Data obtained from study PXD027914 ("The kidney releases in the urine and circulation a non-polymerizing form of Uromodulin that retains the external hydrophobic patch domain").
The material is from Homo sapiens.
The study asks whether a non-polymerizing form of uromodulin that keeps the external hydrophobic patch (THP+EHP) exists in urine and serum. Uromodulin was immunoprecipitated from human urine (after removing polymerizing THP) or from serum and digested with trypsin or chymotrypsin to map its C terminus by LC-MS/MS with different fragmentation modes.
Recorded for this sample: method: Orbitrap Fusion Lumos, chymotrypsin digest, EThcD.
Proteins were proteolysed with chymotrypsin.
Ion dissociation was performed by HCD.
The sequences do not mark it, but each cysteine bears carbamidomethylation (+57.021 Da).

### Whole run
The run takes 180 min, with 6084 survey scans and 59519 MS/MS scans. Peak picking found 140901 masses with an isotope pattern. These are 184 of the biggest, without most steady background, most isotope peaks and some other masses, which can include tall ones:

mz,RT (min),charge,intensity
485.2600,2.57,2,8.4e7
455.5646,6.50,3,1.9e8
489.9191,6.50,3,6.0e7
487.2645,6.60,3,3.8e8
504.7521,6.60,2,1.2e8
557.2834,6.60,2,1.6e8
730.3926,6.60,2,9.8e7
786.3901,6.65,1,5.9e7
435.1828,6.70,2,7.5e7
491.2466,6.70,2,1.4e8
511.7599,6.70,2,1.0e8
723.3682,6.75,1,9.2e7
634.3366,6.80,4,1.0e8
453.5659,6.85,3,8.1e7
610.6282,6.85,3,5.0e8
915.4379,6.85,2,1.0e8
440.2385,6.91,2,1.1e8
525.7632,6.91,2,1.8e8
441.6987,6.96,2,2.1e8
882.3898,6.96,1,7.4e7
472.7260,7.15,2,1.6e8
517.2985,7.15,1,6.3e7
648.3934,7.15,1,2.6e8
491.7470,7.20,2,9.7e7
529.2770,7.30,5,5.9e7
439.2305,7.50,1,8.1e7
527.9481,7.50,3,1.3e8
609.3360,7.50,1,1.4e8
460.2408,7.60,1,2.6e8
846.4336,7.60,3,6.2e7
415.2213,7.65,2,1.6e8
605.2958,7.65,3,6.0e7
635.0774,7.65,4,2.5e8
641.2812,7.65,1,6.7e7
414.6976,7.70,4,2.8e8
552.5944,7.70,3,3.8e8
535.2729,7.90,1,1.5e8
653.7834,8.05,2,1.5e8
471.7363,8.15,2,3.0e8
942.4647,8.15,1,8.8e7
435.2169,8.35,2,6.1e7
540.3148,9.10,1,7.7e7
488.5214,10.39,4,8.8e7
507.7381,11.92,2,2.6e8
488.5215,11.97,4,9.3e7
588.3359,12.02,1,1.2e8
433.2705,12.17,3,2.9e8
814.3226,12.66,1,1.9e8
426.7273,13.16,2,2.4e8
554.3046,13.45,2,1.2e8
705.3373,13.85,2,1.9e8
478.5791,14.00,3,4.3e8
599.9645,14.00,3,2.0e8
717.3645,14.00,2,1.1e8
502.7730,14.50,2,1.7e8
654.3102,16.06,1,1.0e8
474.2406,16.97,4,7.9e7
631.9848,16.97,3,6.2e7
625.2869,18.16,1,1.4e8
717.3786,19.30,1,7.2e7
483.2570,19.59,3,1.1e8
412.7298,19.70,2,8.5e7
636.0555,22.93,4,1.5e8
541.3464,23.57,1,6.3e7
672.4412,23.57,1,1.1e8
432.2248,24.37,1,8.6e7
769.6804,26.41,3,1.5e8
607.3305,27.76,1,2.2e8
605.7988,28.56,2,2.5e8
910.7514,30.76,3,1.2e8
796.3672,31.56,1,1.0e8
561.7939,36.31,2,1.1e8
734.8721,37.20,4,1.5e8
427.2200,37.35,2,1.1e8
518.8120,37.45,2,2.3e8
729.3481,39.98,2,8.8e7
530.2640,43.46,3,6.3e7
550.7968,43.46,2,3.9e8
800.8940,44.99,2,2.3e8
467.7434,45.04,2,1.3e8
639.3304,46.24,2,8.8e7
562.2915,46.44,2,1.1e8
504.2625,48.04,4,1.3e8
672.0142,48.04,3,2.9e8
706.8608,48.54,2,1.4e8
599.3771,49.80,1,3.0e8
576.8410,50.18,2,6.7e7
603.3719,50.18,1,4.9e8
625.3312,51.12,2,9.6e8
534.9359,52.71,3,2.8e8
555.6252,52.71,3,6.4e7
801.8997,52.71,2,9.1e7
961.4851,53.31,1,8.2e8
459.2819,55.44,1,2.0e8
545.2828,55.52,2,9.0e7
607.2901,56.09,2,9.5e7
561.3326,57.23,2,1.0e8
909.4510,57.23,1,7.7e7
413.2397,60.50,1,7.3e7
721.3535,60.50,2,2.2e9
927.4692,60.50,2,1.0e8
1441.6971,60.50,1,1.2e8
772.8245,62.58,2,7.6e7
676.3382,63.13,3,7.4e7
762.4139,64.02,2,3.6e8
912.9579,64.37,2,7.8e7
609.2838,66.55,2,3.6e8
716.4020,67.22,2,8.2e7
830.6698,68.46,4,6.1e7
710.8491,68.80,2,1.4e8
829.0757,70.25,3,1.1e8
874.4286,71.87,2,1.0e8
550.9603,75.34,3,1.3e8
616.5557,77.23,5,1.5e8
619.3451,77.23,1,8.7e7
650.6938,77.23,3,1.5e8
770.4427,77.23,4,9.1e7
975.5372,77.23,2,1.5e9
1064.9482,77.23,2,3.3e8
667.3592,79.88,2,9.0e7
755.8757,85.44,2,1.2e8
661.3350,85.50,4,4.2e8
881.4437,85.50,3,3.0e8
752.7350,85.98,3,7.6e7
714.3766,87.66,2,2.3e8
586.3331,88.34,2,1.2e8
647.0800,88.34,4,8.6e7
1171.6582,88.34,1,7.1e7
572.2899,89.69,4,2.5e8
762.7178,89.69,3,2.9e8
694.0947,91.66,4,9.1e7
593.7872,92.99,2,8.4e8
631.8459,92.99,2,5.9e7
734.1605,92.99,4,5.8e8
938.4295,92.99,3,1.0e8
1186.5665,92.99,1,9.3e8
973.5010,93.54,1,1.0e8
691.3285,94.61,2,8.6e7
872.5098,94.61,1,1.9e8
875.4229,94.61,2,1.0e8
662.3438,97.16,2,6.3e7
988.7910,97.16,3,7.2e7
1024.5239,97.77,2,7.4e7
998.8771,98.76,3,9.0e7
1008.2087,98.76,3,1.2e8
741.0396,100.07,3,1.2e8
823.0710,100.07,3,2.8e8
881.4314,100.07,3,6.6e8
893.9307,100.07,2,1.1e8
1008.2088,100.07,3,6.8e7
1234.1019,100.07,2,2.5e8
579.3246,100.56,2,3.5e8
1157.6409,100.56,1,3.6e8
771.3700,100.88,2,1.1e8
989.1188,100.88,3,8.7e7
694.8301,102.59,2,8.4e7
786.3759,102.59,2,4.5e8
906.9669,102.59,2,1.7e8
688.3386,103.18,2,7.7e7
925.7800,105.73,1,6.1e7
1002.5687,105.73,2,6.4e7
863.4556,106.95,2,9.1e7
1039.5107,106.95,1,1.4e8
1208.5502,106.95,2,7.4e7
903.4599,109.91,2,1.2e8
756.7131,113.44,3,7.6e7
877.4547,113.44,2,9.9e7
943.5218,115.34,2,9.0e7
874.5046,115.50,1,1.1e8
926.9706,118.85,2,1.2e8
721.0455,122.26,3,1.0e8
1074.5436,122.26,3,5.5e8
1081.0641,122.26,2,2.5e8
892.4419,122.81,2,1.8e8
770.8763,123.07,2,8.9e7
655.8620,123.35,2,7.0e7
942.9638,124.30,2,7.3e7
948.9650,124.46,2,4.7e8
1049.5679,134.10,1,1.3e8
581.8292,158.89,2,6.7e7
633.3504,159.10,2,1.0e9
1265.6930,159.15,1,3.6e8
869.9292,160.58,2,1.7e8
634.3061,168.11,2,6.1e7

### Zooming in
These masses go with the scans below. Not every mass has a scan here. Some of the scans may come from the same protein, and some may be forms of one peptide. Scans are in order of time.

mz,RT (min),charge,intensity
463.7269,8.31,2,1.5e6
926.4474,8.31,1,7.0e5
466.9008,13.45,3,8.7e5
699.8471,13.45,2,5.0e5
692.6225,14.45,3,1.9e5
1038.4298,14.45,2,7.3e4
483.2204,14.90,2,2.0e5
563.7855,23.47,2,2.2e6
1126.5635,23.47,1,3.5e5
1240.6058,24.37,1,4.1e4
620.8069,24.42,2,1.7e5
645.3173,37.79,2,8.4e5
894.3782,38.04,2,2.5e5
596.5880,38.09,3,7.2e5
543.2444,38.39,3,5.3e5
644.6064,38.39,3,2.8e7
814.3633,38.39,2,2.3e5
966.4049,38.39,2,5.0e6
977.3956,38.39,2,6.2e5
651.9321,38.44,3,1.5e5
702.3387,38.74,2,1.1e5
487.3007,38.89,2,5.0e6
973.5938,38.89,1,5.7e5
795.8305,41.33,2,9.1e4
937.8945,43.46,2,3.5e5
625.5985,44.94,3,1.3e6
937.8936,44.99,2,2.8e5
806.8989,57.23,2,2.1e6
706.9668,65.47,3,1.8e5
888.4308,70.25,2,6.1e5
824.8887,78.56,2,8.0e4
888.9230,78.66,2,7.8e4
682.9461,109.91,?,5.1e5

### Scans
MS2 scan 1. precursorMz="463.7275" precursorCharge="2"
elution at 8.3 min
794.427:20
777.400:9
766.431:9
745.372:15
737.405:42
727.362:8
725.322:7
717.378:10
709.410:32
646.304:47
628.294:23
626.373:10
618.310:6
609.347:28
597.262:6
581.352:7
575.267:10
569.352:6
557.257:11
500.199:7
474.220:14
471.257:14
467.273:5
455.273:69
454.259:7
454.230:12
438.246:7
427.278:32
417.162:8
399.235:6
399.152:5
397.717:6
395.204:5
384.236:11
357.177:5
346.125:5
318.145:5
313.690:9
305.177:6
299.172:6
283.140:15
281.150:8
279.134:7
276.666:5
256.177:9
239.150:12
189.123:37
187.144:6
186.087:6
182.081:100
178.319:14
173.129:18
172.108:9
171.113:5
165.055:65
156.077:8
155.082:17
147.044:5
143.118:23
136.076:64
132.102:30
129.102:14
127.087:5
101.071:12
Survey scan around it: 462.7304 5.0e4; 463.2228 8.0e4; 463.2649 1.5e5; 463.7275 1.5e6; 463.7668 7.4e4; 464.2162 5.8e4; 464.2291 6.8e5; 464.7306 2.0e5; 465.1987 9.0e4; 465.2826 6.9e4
Interpretation: KTEDTAVY
P(correct): 90%
Peak assignments:
immonium Y 136.076
y(1) 182.081
b(5)-H2O++ 279.134
y(2) 281.150
int TED 346.125
int EDTA 417.162
b(4) 474.220
b(5)-H2O 557.257
b(5) 575.267
a(6) 618.310
b(6)-H2O 628.294
b(6) 646.304
a(7) 717.378
b(7)-H2O 727.362
b(7) 745.372
Further peaks fit a co-eluting peptide: VRQAPGQGL/2 at m/z 463.26, with y(1) 132.102, y(2) 189.123, b(2) 256.177, b(3) 384.236, b(4) 455.273, y(5) 471.257, b(6) 609.347, b(7) 737.405, b(8) 794.427

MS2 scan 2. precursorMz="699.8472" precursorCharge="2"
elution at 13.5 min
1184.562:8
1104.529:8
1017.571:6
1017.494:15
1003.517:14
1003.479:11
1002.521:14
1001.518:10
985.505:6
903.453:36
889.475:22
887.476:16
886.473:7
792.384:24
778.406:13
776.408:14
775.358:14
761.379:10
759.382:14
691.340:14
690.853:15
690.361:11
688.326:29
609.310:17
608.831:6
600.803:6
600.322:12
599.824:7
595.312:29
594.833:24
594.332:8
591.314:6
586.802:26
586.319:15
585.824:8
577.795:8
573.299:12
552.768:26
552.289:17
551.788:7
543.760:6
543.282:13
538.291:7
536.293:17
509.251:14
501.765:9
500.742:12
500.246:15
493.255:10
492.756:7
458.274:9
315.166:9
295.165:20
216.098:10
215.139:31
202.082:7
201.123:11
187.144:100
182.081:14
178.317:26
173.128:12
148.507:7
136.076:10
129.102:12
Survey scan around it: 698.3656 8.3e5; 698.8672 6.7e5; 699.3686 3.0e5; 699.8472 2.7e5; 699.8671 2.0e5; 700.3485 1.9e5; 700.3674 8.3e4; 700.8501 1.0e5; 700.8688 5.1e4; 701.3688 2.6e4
Interpretation: TISRDDSKNSLY
P(correct): 99%
Peak assignments:
immonium Y 136.076
int IS-CO 173.128
y(1) 182.081
a(2) 187.144
int IS 201.123
int NS 202.082
b(2) 215.139
y(2) 295.165
int NSL 315.166
b(4) 458.274
b(9)-H2O++ 500.246
b(9)-NH3++ 500.742
b(9)++ 509.251
b(10)-H2O++ 543.760
b(10)++ 552.768
b(5) 573.299
b(11)++ 609.310
b(6) 688.326
precursor-NH3++ 691.340
b(7) 775.358
b(8) 903.453
b(9) 1017.494
b(10) 1104.529
y(10) 1184.562

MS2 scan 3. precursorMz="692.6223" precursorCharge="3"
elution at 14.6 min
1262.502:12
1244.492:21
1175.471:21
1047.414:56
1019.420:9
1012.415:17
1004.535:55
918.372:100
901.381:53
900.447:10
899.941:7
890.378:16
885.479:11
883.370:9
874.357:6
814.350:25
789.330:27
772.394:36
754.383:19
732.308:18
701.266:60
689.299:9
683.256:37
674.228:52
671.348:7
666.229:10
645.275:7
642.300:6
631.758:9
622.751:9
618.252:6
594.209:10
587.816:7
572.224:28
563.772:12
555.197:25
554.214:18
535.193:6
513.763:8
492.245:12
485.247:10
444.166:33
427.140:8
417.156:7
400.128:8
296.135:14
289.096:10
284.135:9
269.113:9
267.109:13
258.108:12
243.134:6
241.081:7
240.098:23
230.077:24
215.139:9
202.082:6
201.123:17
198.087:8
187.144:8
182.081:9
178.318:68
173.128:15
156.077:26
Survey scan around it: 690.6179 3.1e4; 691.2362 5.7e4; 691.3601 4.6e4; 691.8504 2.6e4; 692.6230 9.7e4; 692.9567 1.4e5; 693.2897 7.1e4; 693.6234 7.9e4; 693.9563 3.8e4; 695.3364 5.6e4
Interpretation: DNVRCSGEEQSLEQCQH
P(correct): 99%
Peak assignments:
y(1) 156.077
int SL-CO 173.128
int SL 201.123
a(2) 202.082
int LE-CO 215.139
b(2) 230.077
int EQ-H2O 240.098
int LE 243.134
int EQ 258.108
y(2)-NH3 267.109
y(2) 284.135
int QC 289.096
int QCQ 417.156
y(3)-NH3 427.140
y(3) 444.166
b(4) 485.247
y(4)-H2O 554.214
y(4)-NH3 555.197
y(4) 572.224
b(11)-H2O++ 622.751
b(11)++ 631.758
b(5) 645.275
y(5)-H2O 683.256
y(5) 701.266
b(6) 732.308
b(7) 789.330
y(6) 814.350
y(14)++ 874.357
y(7)-H2O 883.370
a(8) 890.378
y(7) 901.381
b(8) 918.372
y(8)-NH3 1012.415
a(9) 1019.420
b(9) 1047.414
b(10) 1175.471
b(11)-H2O 1244.492
b(11) 1262.502

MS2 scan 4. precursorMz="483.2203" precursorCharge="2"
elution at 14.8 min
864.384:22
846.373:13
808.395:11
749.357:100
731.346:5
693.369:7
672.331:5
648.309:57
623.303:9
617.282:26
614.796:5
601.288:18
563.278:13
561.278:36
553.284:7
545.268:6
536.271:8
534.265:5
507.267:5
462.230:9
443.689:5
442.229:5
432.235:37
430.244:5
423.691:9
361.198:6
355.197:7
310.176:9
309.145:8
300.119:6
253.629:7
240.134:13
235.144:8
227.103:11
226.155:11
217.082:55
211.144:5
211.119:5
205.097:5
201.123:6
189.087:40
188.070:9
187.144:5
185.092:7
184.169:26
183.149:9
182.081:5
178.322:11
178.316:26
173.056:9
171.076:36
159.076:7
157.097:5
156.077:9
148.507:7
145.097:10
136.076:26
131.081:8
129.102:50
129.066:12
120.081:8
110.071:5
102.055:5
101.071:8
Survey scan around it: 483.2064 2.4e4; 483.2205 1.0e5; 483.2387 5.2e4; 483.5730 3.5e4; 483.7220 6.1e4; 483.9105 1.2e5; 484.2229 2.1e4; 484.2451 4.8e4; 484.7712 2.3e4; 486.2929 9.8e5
Interpretation: TDTSEARW
P(correct): 99%
Peak assignments:
immonium E 102.055
a(2) 189.087
y(1) 205.097
b(2) 217.082
b(3)-H2O 300.119
y(2) 361.198
y(7)-H2O++ 423.691
y(3) 432.235
y(4) 561.278
y(5) 648.309
y(6)-H2O 731.346
y(6) 749.357
y(7)-H2O 846.373
y(7) 864.384

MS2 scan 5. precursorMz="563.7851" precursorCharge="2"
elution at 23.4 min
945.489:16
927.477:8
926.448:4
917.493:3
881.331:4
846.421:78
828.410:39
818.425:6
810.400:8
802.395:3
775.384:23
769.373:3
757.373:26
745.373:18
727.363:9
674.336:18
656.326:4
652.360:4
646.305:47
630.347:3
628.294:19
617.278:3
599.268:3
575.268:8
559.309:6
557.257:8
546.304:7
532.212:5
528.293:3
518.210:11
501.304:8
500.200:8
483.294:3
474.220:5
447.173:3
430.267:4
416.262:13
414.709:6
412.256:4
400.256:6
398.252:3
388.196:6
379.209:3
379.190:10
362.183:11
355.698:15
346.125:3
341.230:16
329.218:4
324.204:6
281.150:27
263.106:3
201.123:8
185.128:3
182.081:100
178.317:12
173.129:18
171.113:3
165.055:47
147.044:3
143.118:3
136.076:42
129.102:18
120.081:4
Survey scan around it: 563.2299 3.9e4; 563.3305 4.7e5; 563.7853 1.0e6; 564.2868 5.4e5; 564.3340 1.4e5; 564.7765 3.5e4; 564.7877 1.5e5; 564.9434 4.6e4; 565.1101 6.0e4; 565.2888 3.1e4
Compared with scan 1, this peptide measures about 200.12 Da heavier. The peaks in common include that scan's y(1) and y(2). Moved by the same mass: that scan's b(4) to 674.336 (b(6) here), b(5) to 775.384 (b(7) here), b(6) to 846.421 (b(8) here), b(7) to 945.489 (b(9) here).
Interpretation: SLKTEDTAVY
P(correct): 99%
Peak assignments:
immonium Y 136.076
int AV-CO 143.118
int AV 171.113
a(2) 173.129
y(1) 182.081
b(2) 201.123
y(2) 281.150
b(3) 329.218
int TED 346.125
b(7)-H2O++ 379.190
b(7)++ 388.196
b(4)-H2O 412.256
b(8)-H2O++ 414.709
b(4) 430.267
int TEDT 447.173
int KTED 474.220
b(5) 559.309
b(6)-H2O 656.326
b(6) 674.336
b(7)-H2O 757.373
b(7) 775.384
a(8) 818.425
b(8)-H2O 828.410
b(8) 846.421
a(9) 917.493
y(8) 926.448
b(9)-H2O 927.477
b(9) 945.489

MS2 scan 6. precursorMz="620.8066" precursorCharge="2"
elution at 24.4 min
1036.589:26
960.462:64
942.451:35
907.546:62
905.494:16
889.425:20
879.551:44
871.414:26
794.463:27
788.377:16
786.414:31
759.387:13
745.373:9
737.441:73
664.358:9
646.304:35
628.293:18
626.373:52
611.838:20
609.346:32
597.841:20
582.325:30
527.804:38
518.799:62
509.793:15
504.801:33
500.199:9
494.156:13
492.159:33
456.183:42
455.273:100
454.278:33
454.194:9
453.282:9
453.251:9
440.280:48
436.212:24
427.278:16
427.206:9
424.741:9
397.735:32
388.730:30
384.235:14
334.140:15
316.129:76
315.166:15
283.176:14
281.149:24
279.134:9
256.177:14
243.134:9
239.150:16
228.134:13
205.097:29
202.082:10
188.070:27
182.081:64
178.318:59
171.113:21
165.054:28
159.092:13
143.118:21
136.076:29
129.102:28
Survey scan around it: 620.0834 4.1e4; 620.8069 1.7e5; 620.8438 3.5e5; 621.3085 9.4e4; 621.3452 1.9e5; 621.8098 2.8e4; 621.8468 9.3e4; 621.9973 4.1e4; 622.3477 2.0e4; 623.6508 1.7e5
Against scan 5, the neutral mass is about 114.04 Da heavier. Shared peaks include that scan's y(1) and y(2). Moved by the same mass: that scan's b(2) to 315.166 (b(3) here), b(6) to 788.377 (b(7) here), b(7) to 889.425 (b(8) here), b(8) to 960.462 (b(9) here).
Interpretation: NSLKTEDTAVY
P(correct): 99%
Peak assignments:
immonium Y 136.076
y(1) 182.081
b(2) 202.082
y(2) 281.149
b(3) 315.166
b(8)-H2O++ 436.212
b(7) 788.377
b(8)-H2O 871.414
b(8) 889.425
b(9)-H2O 942.451
b(9) 960.462

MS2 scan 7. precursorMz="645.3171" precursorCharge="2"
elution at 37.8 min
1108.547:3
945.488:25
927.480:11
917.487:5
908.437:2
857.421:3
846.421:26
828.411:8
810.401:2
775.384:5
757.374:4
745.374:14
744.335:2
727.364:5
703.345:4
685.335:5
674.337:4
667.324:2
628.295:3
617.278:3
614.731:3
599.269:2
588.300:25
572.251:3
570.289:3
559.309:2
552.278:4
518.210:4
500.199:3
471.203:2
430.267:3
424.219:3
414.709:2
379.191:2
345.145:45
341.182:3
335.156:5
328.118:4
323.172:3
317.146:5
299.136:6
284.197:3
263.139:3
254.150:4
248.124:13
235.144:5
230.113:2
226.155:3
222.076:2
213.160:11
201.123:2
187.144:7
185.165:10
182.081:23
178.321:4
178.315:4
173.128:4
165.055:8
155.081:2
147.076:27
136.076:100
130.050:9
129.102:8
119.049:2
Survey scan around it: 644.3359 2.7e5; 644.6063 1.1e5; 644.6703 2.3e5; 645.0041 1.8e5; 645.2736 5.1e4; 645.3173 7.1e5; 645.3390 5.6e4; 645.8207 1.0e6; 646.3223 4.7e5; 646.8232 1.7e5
Compared with scan 5, the neutral mass is about 163.06 Da heavier. The peaks in common include that scan's b(2), b(4), b(5), b(6), b(7), b(8), b(9) and y(1).
Interpretation: SLKTEDTAVYY
P(correct): 99%
Peak assignments:
immonium Y 136.076
a(2) 173.128
y(1) 182.081
b(2) 201.123
int VY-CO 235.144
int VY 263.139
y(2) 345.145
b(7)-H2O++ 379.191
b(8)-H2O++ 414.709
b(4) 430.267
b(5) 559.309
b(6) 674.337
b(7)-H2O 757.374
b(7) 775.384
b(8)-H2O 828.411
b(8) 846.421
b(9)-H2O 927.480
b(9) 945.488
b(10) 1108.547

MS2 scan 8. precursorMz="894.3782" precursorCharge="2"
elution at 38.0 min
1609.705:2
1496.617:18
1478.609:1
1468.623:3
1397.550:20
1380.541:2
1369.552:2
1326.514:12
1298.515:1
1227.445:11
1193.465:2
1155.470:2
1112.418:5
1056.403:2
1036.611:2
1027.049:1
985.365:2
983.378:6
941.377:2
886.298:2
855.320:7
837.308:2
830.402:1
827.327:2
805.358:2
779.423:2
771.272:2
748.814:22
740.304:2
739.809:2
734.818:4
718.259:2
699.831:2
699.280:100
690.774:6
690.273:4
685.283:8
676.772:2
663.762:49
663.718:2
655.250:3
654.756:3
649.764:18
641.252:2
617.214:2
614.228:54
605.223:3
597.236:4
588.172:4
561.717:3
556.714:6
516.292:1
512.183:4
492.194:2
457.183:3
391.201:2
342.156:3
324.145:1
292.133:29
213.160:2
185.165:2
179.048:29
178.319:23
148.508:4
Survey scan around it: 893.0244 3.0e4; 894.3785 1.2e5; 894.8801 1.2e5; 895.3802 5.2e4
Interpretation: GFHDCTHQEDVAVIC
P(correct): 99%
Peak assignments:
y(1) 179.048
int VI-CO 185.165
int VI 213.160
y(2) 292.133
b(3)-H2O 324.145
b(3) 342.156
y(3) 391.201
b(4) 457.183
b(8)++ 492.194
b(9)++ 556.714
b(10)-H2O++ 605.223
b(10)++ 614.228
b(5) 617.214
b(11)-H2O++ 654.756
b(11)-NH3++ 655.250
b(11)++ 663.762
b(12)-H2O++ 690.273
b(12)-NH3++ 690.774
b(12)++ 699.280
b(6) 718.259
b(13)-H2O++ 739.809
b(13)-NH3++ 740.304
b(13)++ 748.814
b(14)++ 805.358
a(7) 827.327
b(7)-H2O 837.308
b(7) 855.320
b(8) 983.378
b(9) 1112.418
b(10) 1227.445
a(11) 1298.515
b(11) 1326.514
a(12) 1369.552
b(12) 1397.550
a(13) 1468.623
b(13)-H2O 1478.609
b(13) 1496.617
b(14) 1609.705

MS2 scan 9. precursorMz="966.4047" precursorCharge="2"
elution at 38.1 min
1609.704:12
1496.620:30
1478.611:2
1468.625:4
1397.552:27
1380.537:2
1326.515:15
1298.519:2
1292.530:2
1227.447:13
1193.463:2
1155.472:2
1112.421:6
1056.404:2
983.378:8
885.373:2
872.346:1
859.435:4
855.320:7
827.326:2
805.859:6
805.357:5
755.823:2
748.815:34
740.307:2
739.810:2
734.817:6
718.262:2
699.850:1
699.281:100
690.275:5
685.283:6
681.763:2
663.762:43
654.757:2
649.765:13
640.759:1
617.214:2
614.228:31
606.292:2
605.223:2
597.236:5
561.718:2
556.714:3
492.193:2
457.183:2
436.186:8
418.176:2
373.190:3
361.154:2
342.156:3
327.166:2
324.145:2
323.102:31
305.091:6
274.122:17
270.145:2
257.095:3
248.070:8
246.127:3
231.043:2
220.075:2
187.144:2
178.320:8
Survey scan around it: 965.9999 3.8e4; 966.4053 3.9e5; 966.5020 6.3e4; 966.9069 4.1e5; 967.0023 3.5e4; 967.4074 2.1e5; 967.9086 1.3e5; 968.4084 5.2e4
Relative to scan 8, the neutral mass is about 144.05 Da heavier. Shared peaks include that scan's b(11), b(11)++, b(12), b(12)++, b(13), b(13)++, b(14) and b(14)++. Moved by the same mass: scan 8's y(1) to 323.102 (y(3) here), y(2) to 436.186 (y(4) here).
Interpretation: GFHDCTHQEDVAVICSG
P(correct): 99%
Peak assignments:
int CS-CO 220.075
int IC-CO 246.127
int CS 248.070
int IC 274.122
y(3)-H2O 305.091
y(3) 323.102
b(3)-H2O 324.145
b(3) 342.156
int ICS 361.154
int VIC 373.190
y(4)-H2O 418.176
y(4) 436.186
b(4) 457.183
b(8)++ 492.193
b(9)++ 556.714
b(10)-H2O++ 605.223
y(6) 606.292
b(10)++ 614.228
b(5) 617.214
b(11)-H2O++ 654.757
b(11)++ 663.762
b(12)-H2O++ 690.275
b(12)++ 699.281
b(6) 718.262
b(13)-H2O++ 739.810
b(13)-NH3++ 740.307
b(13)++ 748.815
b(14)++ 805.357
b(14)++ 13C 805.859
a(7) 827.326
b(7) 855.320
b(15)++ 885.373
b(8) 983.378
b(9) 1112.421
b(10) 1227.447
a(11) 1298.519
b(11) 1326.515
b(12)-NH3 1380.537
b(12) 1397.552
a(13) 1468.625
b(13)-H2O 1478.611
b(13) 1496.620
b(14) 1609.704

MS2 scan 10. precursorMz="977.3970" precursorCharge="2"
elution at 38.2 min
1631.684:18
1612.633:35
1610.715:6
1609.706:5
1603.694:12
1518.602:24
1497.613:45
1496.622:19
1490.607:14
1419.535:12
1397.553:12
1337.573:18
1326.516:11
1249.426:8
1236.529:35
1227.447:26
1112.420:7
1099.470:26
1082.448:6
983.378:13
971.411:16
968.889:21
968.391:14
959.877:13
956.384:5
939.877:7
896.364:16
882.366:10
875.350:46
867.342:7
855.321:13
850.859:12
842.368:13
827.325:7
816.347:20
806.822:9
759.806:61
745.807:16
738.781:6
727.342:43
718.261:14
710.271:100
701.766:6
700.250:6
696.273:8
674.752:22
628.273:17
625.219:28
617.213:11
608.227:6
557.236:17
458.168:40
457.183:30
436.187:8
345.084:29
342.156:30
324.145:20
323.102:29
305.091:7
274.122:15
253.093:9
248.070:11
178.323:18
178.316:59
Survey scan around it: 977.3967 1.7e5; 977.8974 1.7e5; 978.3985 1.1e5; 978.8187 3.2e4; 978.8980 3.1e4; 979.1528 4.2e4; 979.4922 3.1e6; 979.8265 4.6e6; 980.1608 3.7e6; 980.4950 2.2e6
Against scan 9, this peptide measures about 21.98 Da heavier. Recurring here: scan 9's b(4), b(5), b(6), b(7), b(8), b(9), y(3) and y(4). Shifted by that mass, divided by the ion's charge: scan 9's b(10) to 1249.426, b(10)++ to 625.219, b(11)++ to 674.752, b(12) to 1419.535, b(12)++ to 710.271.
Interpretation: GFHDCTHQEDVAVICSG with a sodium ion in place of a proton (+21.982 Da); the site is not settled
P(correct): 90%
Peak assignments:
int CS 248.070
int HD 253.093
int IC 274.122
y(3)-H2O 305.091
y(3) 323.102
b(3)-H2O 324.145
b(3) 342.156
y(4) 436.187
b(4) 457.183
b(5) 617.213
b(10)++ 625.219
b(11)++ 674.752
b(6)-H2O 700.250
b(12)++ 710.271
b(6) 718.261
b(13)++ 759.806
y(14)++ 806.822
b(14)++ 816.347
a(7) 827.325
y(8) 842.368
b(7) 855.321
y(15)++ 875.350
b(15)++ 896.364
b(16)++ 939.877
precursor-H2O++ 968.391
precursor-NH3++ 968.889
y(9) 971.411
b(8) 983.378
y(10)-NH3 1082.448
y(10) 1099.470
b(9) 1112.420
y(11) 1236.529
b(10) 1249.426
y(12) 1337.573
b(12) 1419.535
a(13) 1490.607
y(13) 1497.613
b(13) 1518.602
a(14) 1603.694
y(14) 1612.633
b(14) 1631.684

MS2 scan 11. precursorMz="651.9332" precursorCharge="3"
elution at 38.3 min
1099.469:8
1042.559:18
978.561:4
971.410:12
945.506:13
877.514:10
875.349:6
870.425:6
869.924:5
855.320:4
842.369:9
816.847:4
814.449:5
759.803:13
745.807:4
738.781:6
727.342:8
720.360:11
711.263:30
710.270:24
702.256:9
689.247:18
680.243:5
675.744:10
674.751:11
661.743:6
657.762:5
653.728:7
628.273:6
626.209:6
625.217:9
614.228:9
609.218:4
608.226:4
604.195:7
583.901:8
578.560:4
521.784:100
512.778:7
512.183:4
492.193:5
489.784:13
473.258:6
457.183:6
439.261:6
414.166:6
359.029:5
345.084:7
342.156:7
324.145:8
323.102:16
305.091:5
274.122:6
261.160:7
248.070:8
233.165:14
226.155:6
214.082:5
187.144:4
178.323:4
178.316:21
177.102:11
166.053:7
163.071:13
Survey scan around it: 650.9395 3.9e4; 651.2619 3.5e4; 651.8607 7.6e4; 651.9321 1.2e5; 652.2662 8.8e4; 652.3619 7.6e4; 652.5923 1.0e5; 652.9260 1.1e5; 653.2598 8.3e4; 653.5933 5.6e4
Same neutral mass as scan 10, at another charge and at about the same time. Shared peaks include that scan's b(11)++, b(12)++, b(13)++, y(3), y(8), y(9), y(10) and y(15)++.
Interpretation: GFHDCTHQEDVAVICSG with a sodium ion in place of a proton (+21.982 Da); the site is not settled
P(correct): 90%
Peak assignments:
y(2) 163.071
a(2) 177.102
y(3)-H2O 305.091
y(3) 323.102
b(3)-H2O 324.145
b(3) 342.156
b(4) 457.183
b(8)++ 492.193
y(15)+++ 583.901
b(10)++ 625.217
b(11)++ 674.751
b(12)++ 710.270
b(13)++ 759.803
y(8) 842.369
b(7) 855.320
y(15)++ 875.349
y(9) 971.410
y(10) 1099.469

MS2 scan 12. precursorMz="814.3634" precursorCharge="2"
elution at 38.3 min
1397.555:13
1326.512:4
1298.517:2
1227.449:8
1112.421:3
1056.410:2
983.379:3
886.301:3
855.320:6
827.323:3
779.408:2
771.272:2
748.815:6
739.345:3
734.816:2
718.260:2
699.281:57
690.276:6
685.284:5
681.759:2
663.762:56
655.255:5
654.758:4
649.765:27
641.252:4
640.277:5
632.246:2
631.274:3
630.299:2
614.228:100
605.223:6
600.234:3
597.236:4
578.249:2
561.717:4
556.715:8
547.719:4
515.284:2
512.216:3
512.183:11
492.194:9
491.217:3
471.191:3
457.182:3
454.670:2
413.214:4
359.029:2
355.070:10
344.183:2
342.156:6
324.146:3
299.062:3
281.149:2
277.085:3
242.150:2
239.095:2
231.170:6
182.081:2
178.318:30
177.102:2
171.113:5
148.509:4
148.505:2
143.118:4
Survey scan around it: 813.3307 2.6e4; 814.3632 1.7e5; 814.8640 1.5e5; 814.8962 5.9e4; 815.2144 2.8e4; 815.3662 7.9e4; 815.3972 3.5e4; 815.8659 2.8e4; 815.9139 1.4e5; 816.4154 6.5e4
Compared with scan 8, the neutral mass is about 160.03 Da lighter. Shared peaks include scan 8's b(9)++, b(10), b(10)++, b(11), b(11)++, b(12), b(12)++ and b(13)++. Moved by the same mass: scan 8's y(3) to 231.170 (y(2) here).
Interpretation: GFHDCTHQEDVAVI
P(correct): 99%
Peak assignments:
int VA-CO 143.118
int VA 171.113
a(2) 177.102
y(2) 231.170
b(3)-H2O 324.146
b(3) 342.156
b(4) 457.182
b(8)++ 492.194
b(9)++ 556.715
b(10)-H2O++ 605.223
b(10)++ 614.228
b(11)-H2O++ 654.758
b(11)-NH3++ 655.255
b(11)++ 663.762
b(12)-H2O++ 690.276
b(12)++ 699.281
b(6) 718.260
b(13)++ 748.815
a(7) 827.323
b(7) 855.320
b(8) 983.379
b(9) 1112.421
b(10) 1227.449
a(11) 1298.517
b(11) 1326.512
b(12) 1397.555

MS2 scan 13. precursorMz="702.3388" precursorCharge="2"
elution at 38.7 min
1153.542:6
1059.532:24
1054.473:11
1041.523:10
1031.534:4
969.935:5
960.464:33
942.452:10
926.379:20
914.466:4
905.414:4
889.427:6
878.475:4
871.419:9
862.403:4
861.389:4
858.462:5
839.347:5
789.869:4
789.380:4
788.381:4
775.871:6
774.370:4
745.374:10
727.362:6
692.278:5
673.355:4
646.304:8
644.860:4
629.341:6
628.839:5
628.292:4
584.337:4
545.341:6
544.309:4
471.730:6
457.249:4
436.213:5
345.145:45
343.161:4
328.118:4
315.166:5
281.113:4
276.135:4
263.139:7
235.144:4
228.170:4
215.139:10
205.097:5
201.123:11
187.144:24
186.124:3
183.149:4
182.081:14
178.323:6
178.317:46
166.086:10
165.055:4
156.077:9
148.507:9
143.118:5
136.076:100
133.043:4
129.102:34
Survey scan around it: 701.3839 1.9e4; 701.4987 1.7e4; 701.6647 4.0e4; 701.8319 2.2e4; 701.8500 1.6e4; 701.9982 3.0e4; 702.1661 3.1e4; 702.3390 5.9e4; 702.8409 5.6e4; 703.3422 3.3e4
Against scan 7, this peptide measures about 114.04 Da heavier. Recurring here: that scan's y(1) and y(2). Moved by the same mass: that scan's b(2) to 315.166 (b(3) here), b(4) to 544.309 (b(5) here), b(5) to 673.355 (b(6) here), b(6) to 788.381 (b(7) here), b(7) to 889.427 (b(8) here).
Interpretation: NSLKTEDTAVYY
P(correct): 99%
Peak assignments:
immonium Y 136.076
y(1) 182.081
int SL 201.123
int VY-CO 235.144
int VY 263.139
b(3) 315.166
y(2) 345.145
b(8)-H2O++ 436.213
b(9)-H2O++ 471.730
b(5) 544.309
b(6) 673.355
b(7) 788.381
b(7) 13C 789.380
b(8)-H2O 871.419
b(8) 889.427
b(9)-H2O 942.452
b(9) 960.464
a(10) 1031.534
b(10)-H2O 1041.523
b(10) 1059.532

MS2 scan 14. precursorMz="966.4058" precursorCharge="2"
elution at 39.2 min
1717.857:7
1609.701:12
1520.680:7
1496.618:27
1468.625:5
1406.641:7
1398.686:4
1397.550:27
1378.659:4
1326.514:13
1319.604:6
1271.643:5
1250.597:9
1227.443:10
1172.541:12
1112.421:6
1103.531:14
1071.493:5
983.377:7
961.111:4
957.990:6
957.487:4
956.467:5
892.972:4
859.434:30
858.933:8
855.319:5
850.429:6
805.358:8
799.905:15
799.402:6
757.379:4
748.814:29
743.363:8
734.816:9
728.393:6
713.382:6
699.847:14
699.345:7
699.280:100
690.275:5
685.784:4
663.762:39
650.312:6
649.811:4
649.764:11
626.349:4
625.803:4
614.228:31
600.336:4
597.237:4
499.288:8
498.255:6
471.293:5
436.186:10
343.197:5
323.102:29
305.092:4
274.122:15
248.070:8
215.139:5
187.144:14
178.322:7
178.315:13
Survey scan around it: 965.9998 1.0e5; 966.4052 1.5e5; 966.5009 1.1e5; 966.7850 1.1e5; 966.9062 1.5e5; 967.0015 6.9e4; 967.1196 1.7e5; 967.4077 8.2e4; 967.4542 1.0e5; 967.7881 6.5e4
The same precursor as scan 9. The peaks in common include scan 9's b(12), b(12)++, b(13), b(13)++, b(14), b(14)++, y(3) and y(4).
Interpretation: GFHDCTHQEDVAVICSG
P(correct): 99%
Peak assignments:
int CS 248.070
int IC 274.122
y(3)-H2O 305.092
y(3) 323.102
y(4) 436.186
b(10)++ 614.228
b(11)++ 663.762
b(12)-H2O++ 690.275
b(12)++ 699.280
b(13)++ 748.814
b(14)++ 805.358
b(7) 855.319
b(8) 983.377
b(9) 1112.421
b(10) 1227.443
b(11) 1326.514
b(12) 1397.550
a(13) 1468.625
b(13) 1496.618
b(14) 1609.701

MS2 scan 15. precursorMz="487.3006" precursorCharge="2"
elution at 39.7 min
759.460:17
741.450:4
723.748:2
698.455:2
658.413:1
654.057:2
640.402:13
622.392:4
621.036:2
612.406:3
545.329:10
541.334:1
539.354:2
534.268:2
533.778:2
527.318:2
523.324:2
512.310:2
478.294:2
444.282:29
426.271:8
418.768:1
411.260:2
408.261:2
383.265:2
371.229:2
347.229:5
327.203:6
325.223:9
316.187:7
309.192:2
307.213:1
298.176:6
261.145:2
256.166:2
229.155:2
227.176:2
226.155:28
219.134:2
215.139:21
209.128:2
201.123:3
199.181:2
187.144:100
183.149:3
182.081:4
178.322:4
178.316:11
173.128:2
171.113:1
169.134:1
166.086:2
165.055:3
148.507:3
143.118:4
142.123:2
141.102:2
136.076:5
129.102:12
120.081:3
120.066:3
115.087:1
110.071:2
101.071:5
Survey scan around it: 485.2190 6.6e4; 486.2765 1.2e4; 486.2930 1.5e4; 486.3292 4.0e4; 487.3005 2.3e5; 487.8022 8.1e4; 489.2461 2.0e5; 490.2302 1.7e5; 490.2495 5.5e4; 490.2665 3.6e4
Interpretation: TITLTPKVT
P(correct): 99%
Peak assignments:
y(1) 120.066
a(2) 187.144
y(2)-H2O 201.123
b(2) 215.139
y(2) 219.134
int PK 226.155
b(3)-H2O 298.176
int TPK-H2O 309.192
b(3) 316.187
int PKV 325.223
int TPK 327.203
y(3) 347.229
y(7)-H2O++ 371.229
b(4)-H2O 411.260
b(8)-H2O++ 418.768
y(4)-H2O 426.271
y(4) 444.282
precursor-H2O++ 478.294
b(5)-H2O 512.310
y(5)-H2O 527.318
y(5) 545.329
y(6)-H2O 640.402
y(6) 658.413
y(7)-H2O 741.450
y(7) 759.460

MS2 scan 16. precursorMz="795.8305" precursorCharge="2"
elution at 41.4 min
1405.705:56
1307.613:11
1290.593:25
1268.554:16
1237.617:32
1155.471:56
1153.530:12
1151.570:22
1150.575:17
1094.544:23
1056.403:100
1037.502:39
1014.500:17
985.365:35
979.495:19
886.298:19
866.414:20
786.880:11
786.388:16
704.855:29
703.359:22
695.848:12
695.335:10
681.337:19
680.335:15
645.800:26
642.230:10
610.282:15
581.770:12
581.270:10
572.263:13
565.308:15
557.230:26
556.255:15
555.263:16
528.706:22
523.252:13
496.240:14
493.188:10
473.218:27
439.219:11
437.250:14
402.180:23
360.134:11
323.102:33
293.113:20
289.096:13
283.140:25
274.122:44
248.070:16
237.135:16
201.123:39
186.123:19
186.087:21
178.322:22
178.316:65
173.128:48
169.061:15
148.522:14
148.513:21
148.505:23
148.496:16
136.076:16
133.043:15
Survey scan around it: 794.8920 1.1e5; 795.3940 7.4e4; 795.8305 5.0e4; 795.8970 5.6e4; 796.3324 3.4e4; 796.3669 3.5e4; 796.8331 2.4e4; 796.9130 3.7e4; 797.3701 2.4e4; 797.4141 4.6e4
Relative to scan 9, the neutral mass is about 341.15 Da lighter. Shared peaks include that scan's y(3). Moved by the same mass, divided by the ion's charge: that scan's b(8) to 642.230 (b(5) here), b(10) to 886.298 (b(7) here), b(11) to 985.365 (b(8) here), b(11)++ to 493.188 (b(8)++ here), b(12) to 1056.403 (b(9) here).
Interpretation: DCTHQEDVAVICSG
P(correct): 90%
Peak assignments:
immonium C(cam) 133.043
a(2) 248.070
y(3) 323.102
b(8)++ 493.188
b(9)++ 528.706
b(5) 642.230
b(7) 886.298
b(8) 985.365
b(9) 1056.403
b(10) 1155.471
b(11) 1268.554

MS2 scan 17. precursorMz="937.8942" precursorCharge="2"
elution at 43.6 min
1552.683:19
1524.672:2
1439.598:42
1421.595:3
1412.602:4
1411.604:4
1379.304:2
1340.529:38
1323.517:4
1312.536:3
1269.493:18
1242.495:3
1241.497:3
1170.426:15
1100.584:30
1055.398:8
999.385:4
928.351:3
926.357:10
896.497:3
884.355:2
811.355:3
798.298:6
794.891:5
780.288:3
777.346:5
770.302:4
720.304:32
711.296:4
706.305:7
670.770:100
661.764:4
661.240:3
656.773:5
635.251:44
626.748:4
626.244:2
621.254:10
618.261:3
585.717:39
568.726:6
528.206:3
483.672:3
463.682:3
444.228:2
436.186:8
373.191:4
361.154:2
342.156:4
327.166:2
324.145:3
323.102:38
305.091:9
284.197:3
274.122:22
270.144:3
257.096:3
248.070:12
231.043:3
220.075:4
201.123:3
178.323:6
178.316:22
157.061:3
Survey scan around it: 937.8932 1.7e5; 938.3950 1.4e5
Against scan 9, this peptide measures about 57.02 Da lighter. Shared peaks include scan 9's y(3) and y(4). Shifted by that mass, divided by the ion's charge: scan 9's b(6) to 661.240 (b(5) here), b(7) to 798.298 (b(6) here), b(8) to 926.357 (b(7) here), b(9) to 1055.398 (b(8) here), b(9)++ to 528.206 (b(8)++ here).
Interpretation: FHDCTHQEDVAVICSG
P(correct): 99%
Peak assignments:
int CS-CO 220.075
int CS 248.070
int IC 274.122
int AVI 284.197
y(3)-H2O 305.091
y(3) 323.102
int ICS 361.154
int VIC 373.191
y(4) 436.186
int AVIC 444.228
b(8)++ 528.206
b(9)++ 585.717
b(10)-H2O++ 626.244
b(10)++ 635.251
b(5) 661.240
b(11)-H2O++ 661.764
b(11)++ 670.770
b(12)-H2O++ 711.296
b(12)++ 720.304
a(6) 770.302
b(6)-H2O 780.288
b(6) 798.298
b(7) 926.357
b(8) 1055.398
b(9) 1170.426
a(10) 1241.497
a(10) 13C 1242.495
b(10) 1269.493
a(11) 1312.536
b(11)-NH3 1323.517
b(11) 1340.529
a(12) 1411.604
a(12) 13C 1412.602
b(12)-H2O 1421.595
b(12) 1439.598
b(13) 1552.683

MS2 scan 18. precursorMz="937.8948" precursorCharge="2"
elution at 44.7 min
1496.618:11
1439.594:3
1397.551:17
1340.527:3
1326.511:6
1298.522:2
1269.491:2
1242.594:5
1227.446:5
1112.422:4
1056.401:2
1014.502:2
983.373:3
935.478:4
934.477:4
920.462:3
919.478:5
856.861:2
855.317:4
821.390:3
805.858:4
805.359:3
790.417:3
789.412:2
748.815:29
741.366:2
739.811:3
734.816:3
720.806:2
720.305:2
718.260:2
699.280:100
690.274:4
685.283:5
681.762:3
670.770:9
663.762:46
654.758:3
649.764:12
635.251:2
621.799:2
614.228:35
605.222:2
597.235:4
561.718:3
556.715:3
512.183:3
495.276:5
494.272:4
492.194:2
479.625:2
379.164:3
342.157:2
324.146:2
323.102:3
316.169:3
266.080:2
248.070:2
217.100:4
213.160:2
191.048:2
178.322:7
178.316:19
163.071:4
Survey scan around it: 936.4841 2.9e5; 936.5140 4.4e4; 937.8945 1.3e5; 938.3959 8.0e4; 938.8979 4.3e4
Against scan 9, the neutral mass is about 57.02 Da lighter. The peaks in common include scan 9's b(10)++, b(11), b(11)++, b(12), b(12)++, b(13), b(13)++ and b(14)++. Moved by the same mass: scan 9's y(3) to 266.080 (y(2) here), y(4) to 379.164 (y(3) here).
Interpretation: GFHDCTHQEDVAVICS
P(correct): 99%
Peak assignments:
int VI 213.160
y(2)-H2O 248.070
y(2) 266.080
b(3)-H2O 324.146
b(3) 342.157
y(3) 379.164
b(8)++ 492.194
b(9)++ 556.715
b(10)-H2O++ 605.222
b(10)++ 614.228
b(11)-H2O++ 654.758
b(11)++ 663.762
b(12)-H2O++ 690.274
b(12)++ 699.280
b(6) 718.260
b(13)-H2O++ 739.811
b(13)++ 748.815
b(14)++ 805.359
b(14)++ 13C 805.858
b(7) 855.317
b(8) 983.373
b(9) 1112.422
b(10) 1227.446
a(11) 1298.522
b(11) 1326.511
b(12) 1397.551
b(13) 1496.618

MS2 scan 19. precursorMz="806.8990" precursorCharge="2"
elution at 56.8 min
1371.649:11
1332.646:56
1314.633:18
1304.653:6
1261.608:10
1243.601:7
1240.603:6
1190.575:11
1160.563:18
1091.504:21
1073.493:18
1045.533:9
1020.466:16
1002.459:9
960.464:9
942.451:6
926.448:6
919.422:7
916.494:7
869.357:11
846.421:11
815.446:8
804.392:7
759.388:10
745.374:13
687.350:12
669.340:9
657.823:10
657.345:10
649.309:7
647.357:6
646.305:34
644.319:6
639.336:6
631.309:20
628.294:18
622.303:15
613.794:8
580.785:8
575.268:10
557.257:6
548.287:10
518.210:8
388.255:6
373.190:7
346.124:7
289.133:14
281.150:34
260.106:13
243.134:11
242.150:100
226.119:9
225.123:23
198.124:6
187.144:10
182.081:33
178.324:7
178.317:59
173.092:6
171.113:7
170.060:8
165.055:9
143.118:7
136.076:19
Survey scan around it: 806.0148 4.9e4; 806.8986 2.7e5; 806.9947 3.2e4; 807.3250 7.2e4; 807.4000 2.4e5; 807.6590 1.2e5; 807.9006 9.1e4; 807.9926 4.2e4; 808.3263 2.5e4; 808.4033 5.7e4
Relative to scan 6, this peptide measures about 372.18 Da heavier. Recurring here: that scan's y(1) and y(2). Shifted by that mass: scan 6's b(3) to 687.350 (b(6) here), b(7) to 1160.563 (b(10) here), b(8) to 1261.608 (b(11) here), b(9) to 1332.646 (b(12) here).
Interpretation: LQMNSLKTEDTAVY
P(correct): 99%
Peak assignments:
immonium Y 136.076
int AV-CO 143.118
int AV 171.113
int TA 173.092
y(1) 182.081
b(2)-NH3 225.123
b(2) 242.150
int QM 260.106
y(2) 281.150
int TED 346.124
b(3) 373.190
b(10)++ 580.785
b(11)-H2O++ 622.303
b(11)++ 631.309
b(12)-H2O++ 657.823
b(6)-H2O 669.340
b(6) 687.350
b(7) 815.446
b(8) 916.494
y(8) 926.448
b(9) 1045.533
b(10) 1160.563
y(11) 1240.603
b(11)-H2O 1243.601
b(11) 1261.608
a(12) 1304.653
b(12)-H2O 1314.633
b(12) 1332.646
y(12) 1371.649

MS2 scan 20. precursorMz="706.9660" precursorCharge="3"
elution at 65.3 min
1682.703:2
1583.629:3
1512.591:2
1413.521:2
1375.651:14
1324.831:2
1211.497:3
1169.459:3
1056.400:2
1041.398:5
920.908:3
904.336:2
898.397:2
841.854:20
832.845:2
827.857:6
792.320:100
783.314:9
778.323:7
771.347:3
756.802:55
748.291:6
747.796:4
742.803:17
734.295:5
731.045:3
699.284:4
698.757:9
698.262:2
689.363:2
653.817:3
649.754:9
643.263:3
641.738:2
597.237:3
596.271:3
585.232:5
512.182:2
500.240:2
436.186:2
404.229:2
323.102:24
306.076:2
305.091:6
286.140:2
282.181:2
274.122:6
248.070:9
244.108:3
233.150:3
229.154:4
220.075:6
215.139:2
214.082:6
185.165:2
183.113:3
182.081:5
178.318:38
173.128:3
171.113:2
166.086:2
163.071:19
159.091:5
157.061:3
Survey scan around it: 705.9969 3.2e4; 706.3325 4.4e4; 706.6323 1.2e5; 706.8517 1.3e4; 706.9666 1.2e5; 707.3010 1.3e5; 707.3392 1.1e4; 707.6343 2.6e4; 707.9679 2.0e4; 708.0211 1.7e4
Interpretation: WGFHDCTHQEDVAVICSG picked at isotope +1
P(correct): 99%
Peak assignments:
immonium W 159.091
y(2) 163.071
int VA 171.113
int CS-CO 220.075
b(2) 244.108
int CS 248.070
int IC 274.122
int DVA 286.140
y(3)-H2O 305.091
y(3) 323.102
y(4) 436.186
b(9)++ 585.232
b(5) 643.263
b(10)++ 649.754
b(11)-H2O++ 698.262
b(11)-NH3++ 698.757
b(12)-H2O++ 747.796
b(12)-NH3++ 748.291
b(12)++ 756.802
b(13)-H2O++ 783.314
b(13)++ 792.320
b(14)-H2O++ 832.845
b(14)++ 841.854
b(15)++ 898.397
b(7) 904.336
b(8) 1041.398
b(9) 1169.459
b(11) 1413.521
b(12) 1512.591
b(13) 1583.629
b(14) 1682.703

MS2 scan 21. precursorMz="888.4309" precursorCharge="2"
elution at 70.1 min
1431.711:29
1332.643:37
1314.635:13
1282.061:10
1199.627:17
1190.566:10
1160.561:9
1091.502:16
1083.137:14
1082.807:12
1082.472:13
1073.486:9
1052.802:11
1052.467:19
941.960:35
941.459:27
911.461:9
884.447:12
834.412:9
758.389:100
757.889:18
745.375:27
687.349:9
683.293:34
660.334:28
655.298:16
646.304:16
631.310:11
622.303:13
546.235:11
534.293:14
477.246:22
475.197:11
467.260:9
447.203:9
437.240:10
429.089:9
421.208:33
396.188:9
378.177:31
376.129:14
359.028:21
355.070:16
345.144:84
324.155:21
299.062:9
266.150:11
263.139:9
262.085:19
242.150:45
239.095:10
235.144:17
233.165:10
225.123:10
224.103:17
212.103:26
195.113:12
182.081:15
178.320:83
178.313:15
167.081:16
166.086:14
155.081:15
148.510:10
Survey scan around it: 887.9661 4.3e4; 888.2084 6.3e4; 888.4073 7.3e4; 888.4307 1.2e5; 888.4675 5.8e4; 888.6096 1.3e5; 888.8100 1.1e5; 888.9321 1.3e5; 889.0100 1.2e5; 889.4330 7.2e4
Against scan 19, the neutral mass is about 163.06 Da heavier. Shared peaks include scan 19's b(2), b(6), b(10), b(11)++, b(12) and y(1).
Interpretation: LQMNSLKTEDTAVYY
P(correct): 99%
Peak assignments:
y(1) 182.081
b(2)-NH3 225.123
b(2) 242.150
y(2) 345.144
b(11)-H2O++ 622.303
b(11)++ 631.310
b(6) 687.349
b(10) 1160.561
b(12)-H2O 1314.635
b(12) 1332.643
b(13) 1431.711

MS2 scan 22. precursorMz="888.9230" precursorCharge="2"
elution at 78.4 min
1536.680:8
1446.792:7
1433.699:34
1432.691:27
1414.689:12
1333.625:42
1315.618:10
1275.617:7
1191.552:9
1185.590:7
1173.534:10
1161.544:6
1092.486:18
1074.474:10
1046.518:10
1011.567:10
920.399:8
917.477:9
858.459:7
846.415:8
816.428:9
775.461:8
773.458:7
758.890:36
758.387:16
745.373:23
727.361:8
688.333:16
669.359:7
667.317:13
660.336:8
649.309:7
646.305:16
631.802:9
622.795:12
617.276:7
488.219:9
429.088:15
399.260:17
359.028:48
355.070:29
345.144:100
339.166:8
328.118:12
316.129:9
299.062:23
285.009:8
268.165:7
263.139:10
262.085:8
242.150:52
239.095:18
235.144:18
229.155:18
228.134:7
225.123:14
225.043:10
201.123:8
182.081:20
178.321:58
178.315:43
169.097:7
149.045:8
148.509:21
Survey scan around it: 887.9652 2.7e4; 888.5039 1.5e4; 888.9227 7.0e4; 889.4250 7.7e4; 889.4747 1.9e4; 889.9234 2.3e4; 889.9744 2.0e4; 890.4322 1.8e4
Relative to scan 21, this peptide measures about 0.98 Da heavier. The peaks in common include that scan's b(2), y(1) and y(2). Moved by the same mass, divided by the ion's charge: that scan's b(6) to 688.333, b(10) to 1161.544, b(11)++ to 631.802, b(12) to 1333.625, b(13) to 1432.691.
Interpretation: LQMN(+0.98)SLKTEDTAVYY
P(correct): 98%
Peak assignments:
y(1) 182.081
b(2)-NH3 225.123
b(2) 242.150
y(2) 345.144
b(4) 488.219
b(11)-H2O++ 622.795
b(11)++ 631.802
a(6) 660.336
b(12)++ 667.317
b(6) 688.333
b(7) 816.428
b(8) 917.477
b(9) 1046.518
b(10) 1161.544
b(12)-H2O 1315.618
b(12) 1333.625
b(13)-H2O 1414.689
b(13) 1432.691
b(13) 13C 1433.699

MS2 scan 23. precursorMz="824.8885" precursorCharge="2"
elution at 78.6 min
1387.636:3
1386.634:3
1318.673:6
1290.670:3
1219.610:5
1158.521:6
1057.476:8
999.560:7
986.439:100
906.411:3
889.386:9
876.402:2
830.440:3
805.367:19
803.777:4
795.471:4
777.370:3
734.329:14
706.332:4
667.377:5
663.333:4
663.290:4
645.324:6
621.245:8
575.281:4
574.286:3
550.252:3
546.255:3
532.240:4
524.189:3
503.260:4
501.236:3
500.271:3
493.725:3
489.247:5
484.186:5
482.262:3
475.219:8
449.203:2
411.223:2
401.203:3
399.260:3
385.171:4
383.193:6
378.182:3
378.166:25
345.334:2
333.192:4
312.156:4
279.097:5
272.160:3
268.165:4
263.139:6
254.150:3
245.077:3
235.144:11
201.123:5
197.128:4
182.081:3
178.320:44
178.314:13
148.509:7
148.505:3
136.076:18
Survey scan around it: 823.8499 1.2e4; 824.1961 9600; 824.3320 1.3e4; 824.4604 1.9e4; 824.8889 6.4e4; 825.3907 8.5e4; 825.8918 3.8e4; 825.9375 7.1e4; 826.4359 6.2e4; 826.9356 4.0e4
Interpretation: VYN(+0.98)LTAPPECHLAY
P(correct): 99%
Peak assignments:
immonium Y 136.076
y(1) 182.081
a(2) 235.144
b(2) 263.139
int YN(+0.98) 279.097
b(3) 378.166
int N(+0.98)LTA 401.203
int PPEC 484.186
y(8)++ 493.725
y(4) 503.260
int PECH 524.189
b(5)-H2O 574.286
int PPECH 621.245
b(6)-H2O 645.324
y(5) 663.290
b(6) 663.333
int PPECHL 734.329
y(7) 889.386
y(8) 986.439
y(9) 1057.476
y(10) 1158.521
y(12) 1386.634
y(12) 13C 1387.636

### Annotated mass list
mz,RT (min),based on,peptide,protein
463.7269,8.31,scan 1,KTEDTAVY,IGHV3-72 (or a close relative)
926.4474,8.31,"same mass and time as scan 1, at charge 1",KTEDTAVY,IGHV3-72 (or a close relative)
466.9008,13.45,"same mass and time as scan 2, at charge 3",TISRDDSKNSLY,IGHV3-72
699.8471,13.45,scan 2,TISRDDSKNSLY,IGHV3-72
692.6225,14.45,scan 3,DNVRCSGEEQSLEQCQH,CD5L
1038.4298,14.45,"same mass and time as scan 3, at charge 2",DNVRCSGEEQSLEQCQH,CD5L
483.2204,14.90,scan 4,TDTSEARW,UMOD
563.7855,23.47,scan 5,SLKTEDTAVY,IGHV3-72 (or a close relative)
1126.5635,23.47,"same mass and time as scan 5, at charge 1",SLKTEDTAVY,IGHV3-72 (or a close relative)
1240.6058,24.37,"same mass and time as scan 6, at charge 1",NSLKTEDTAVY,IGHV3-72 (or a close relative)
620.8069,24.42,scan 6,NSLKTEDTAVY,IGHV3-72 (or a close relative)
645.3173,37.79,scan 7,SLKTEDTAVYY,IGHV3-72 (or a close relative)
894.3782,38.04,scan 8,GFHDCTHQEDVAVIC,CD5L
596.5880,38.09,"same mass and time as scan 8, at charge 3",GFHDCTHQEDVAVIC,CD5L
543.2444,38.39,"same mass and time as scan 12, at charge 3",GFHDCTHQEDVAVI,CD5L
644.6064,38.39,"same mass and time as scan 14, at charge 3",GFHDCTHQEDVAVICSG,CD5L
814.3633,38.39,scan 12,GFHDCTHQEDVAVI,CD5L
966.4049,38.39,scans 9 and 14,GFHDCTHQEDVAVICSG,CD5L
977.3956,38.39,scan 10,"GFHDCTHQEDVAVICSG plus a sodium ion in place of a proton (+21.982 Da), site not determined",CD5L
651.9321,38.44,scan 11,"GFHDCTHQEDVAVICSG plus a sodium ion in place of a proton (+21.982 Da), site not determined",CD5L
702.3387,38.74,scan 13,NSLKTEDTAVYY,IGHV3-72 (or a close relative)
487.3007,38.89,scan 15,TITLTPKVT,-
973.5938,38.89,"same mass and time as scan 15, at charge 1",TITLTPKVT,-
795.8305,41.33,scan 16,DCTHQEDVAVICSG,CD5L
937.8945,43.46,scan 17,FHDCTHQEDVAVICSG,CD5L
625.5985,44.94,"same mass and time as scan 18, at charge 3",GFHDCTHQEDVAVICS,CD5L
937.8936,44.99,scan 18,GFHDCTHQEDVAVICS,CD5L
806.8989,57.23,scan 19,LQMNSLKTEDTAVY,IGHV3-72 (or a close relative)
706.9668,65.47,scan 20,WGFHDCTHQEDVAVICSG picked at isotope +1,CD5L
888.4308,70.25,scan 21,LQMNSLKTEDTAVYY,IGHV3-72 (or a close relative)
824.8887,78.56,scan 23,VYN(+0.98)LTAPPECHLAY,UMOD
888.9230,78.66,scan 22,LQMN(+0.98)SLKTEDTAVYY,IGHV3-72 (or a close relative)
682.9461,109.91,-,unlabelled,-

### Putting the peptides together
- Scans 1, 2, 5, 6, 7, 13, 19, 21 and 22: 8 peptides of Immunoglobulin heavy variable 3-72 (IGHV3-72, A0A0B4J1Y9). These scans cover residues 90-116 of its 119 residues. 7 of the peptides could also come from a close relative.
- Scans 3, 8, 9, 10, 11, 12, 14, 16, 17, 18 and 20: 8 peptides of CD5 antigen-like (CD5L, O43866). These scans cover residues 311-327 and 330-347 of its 347 residues.
- Scans 4 and 23: 2 peptides of Uromodulin (UMOD, P07911). These scans cover residues 24-31 and 273-286 of its 640 residues.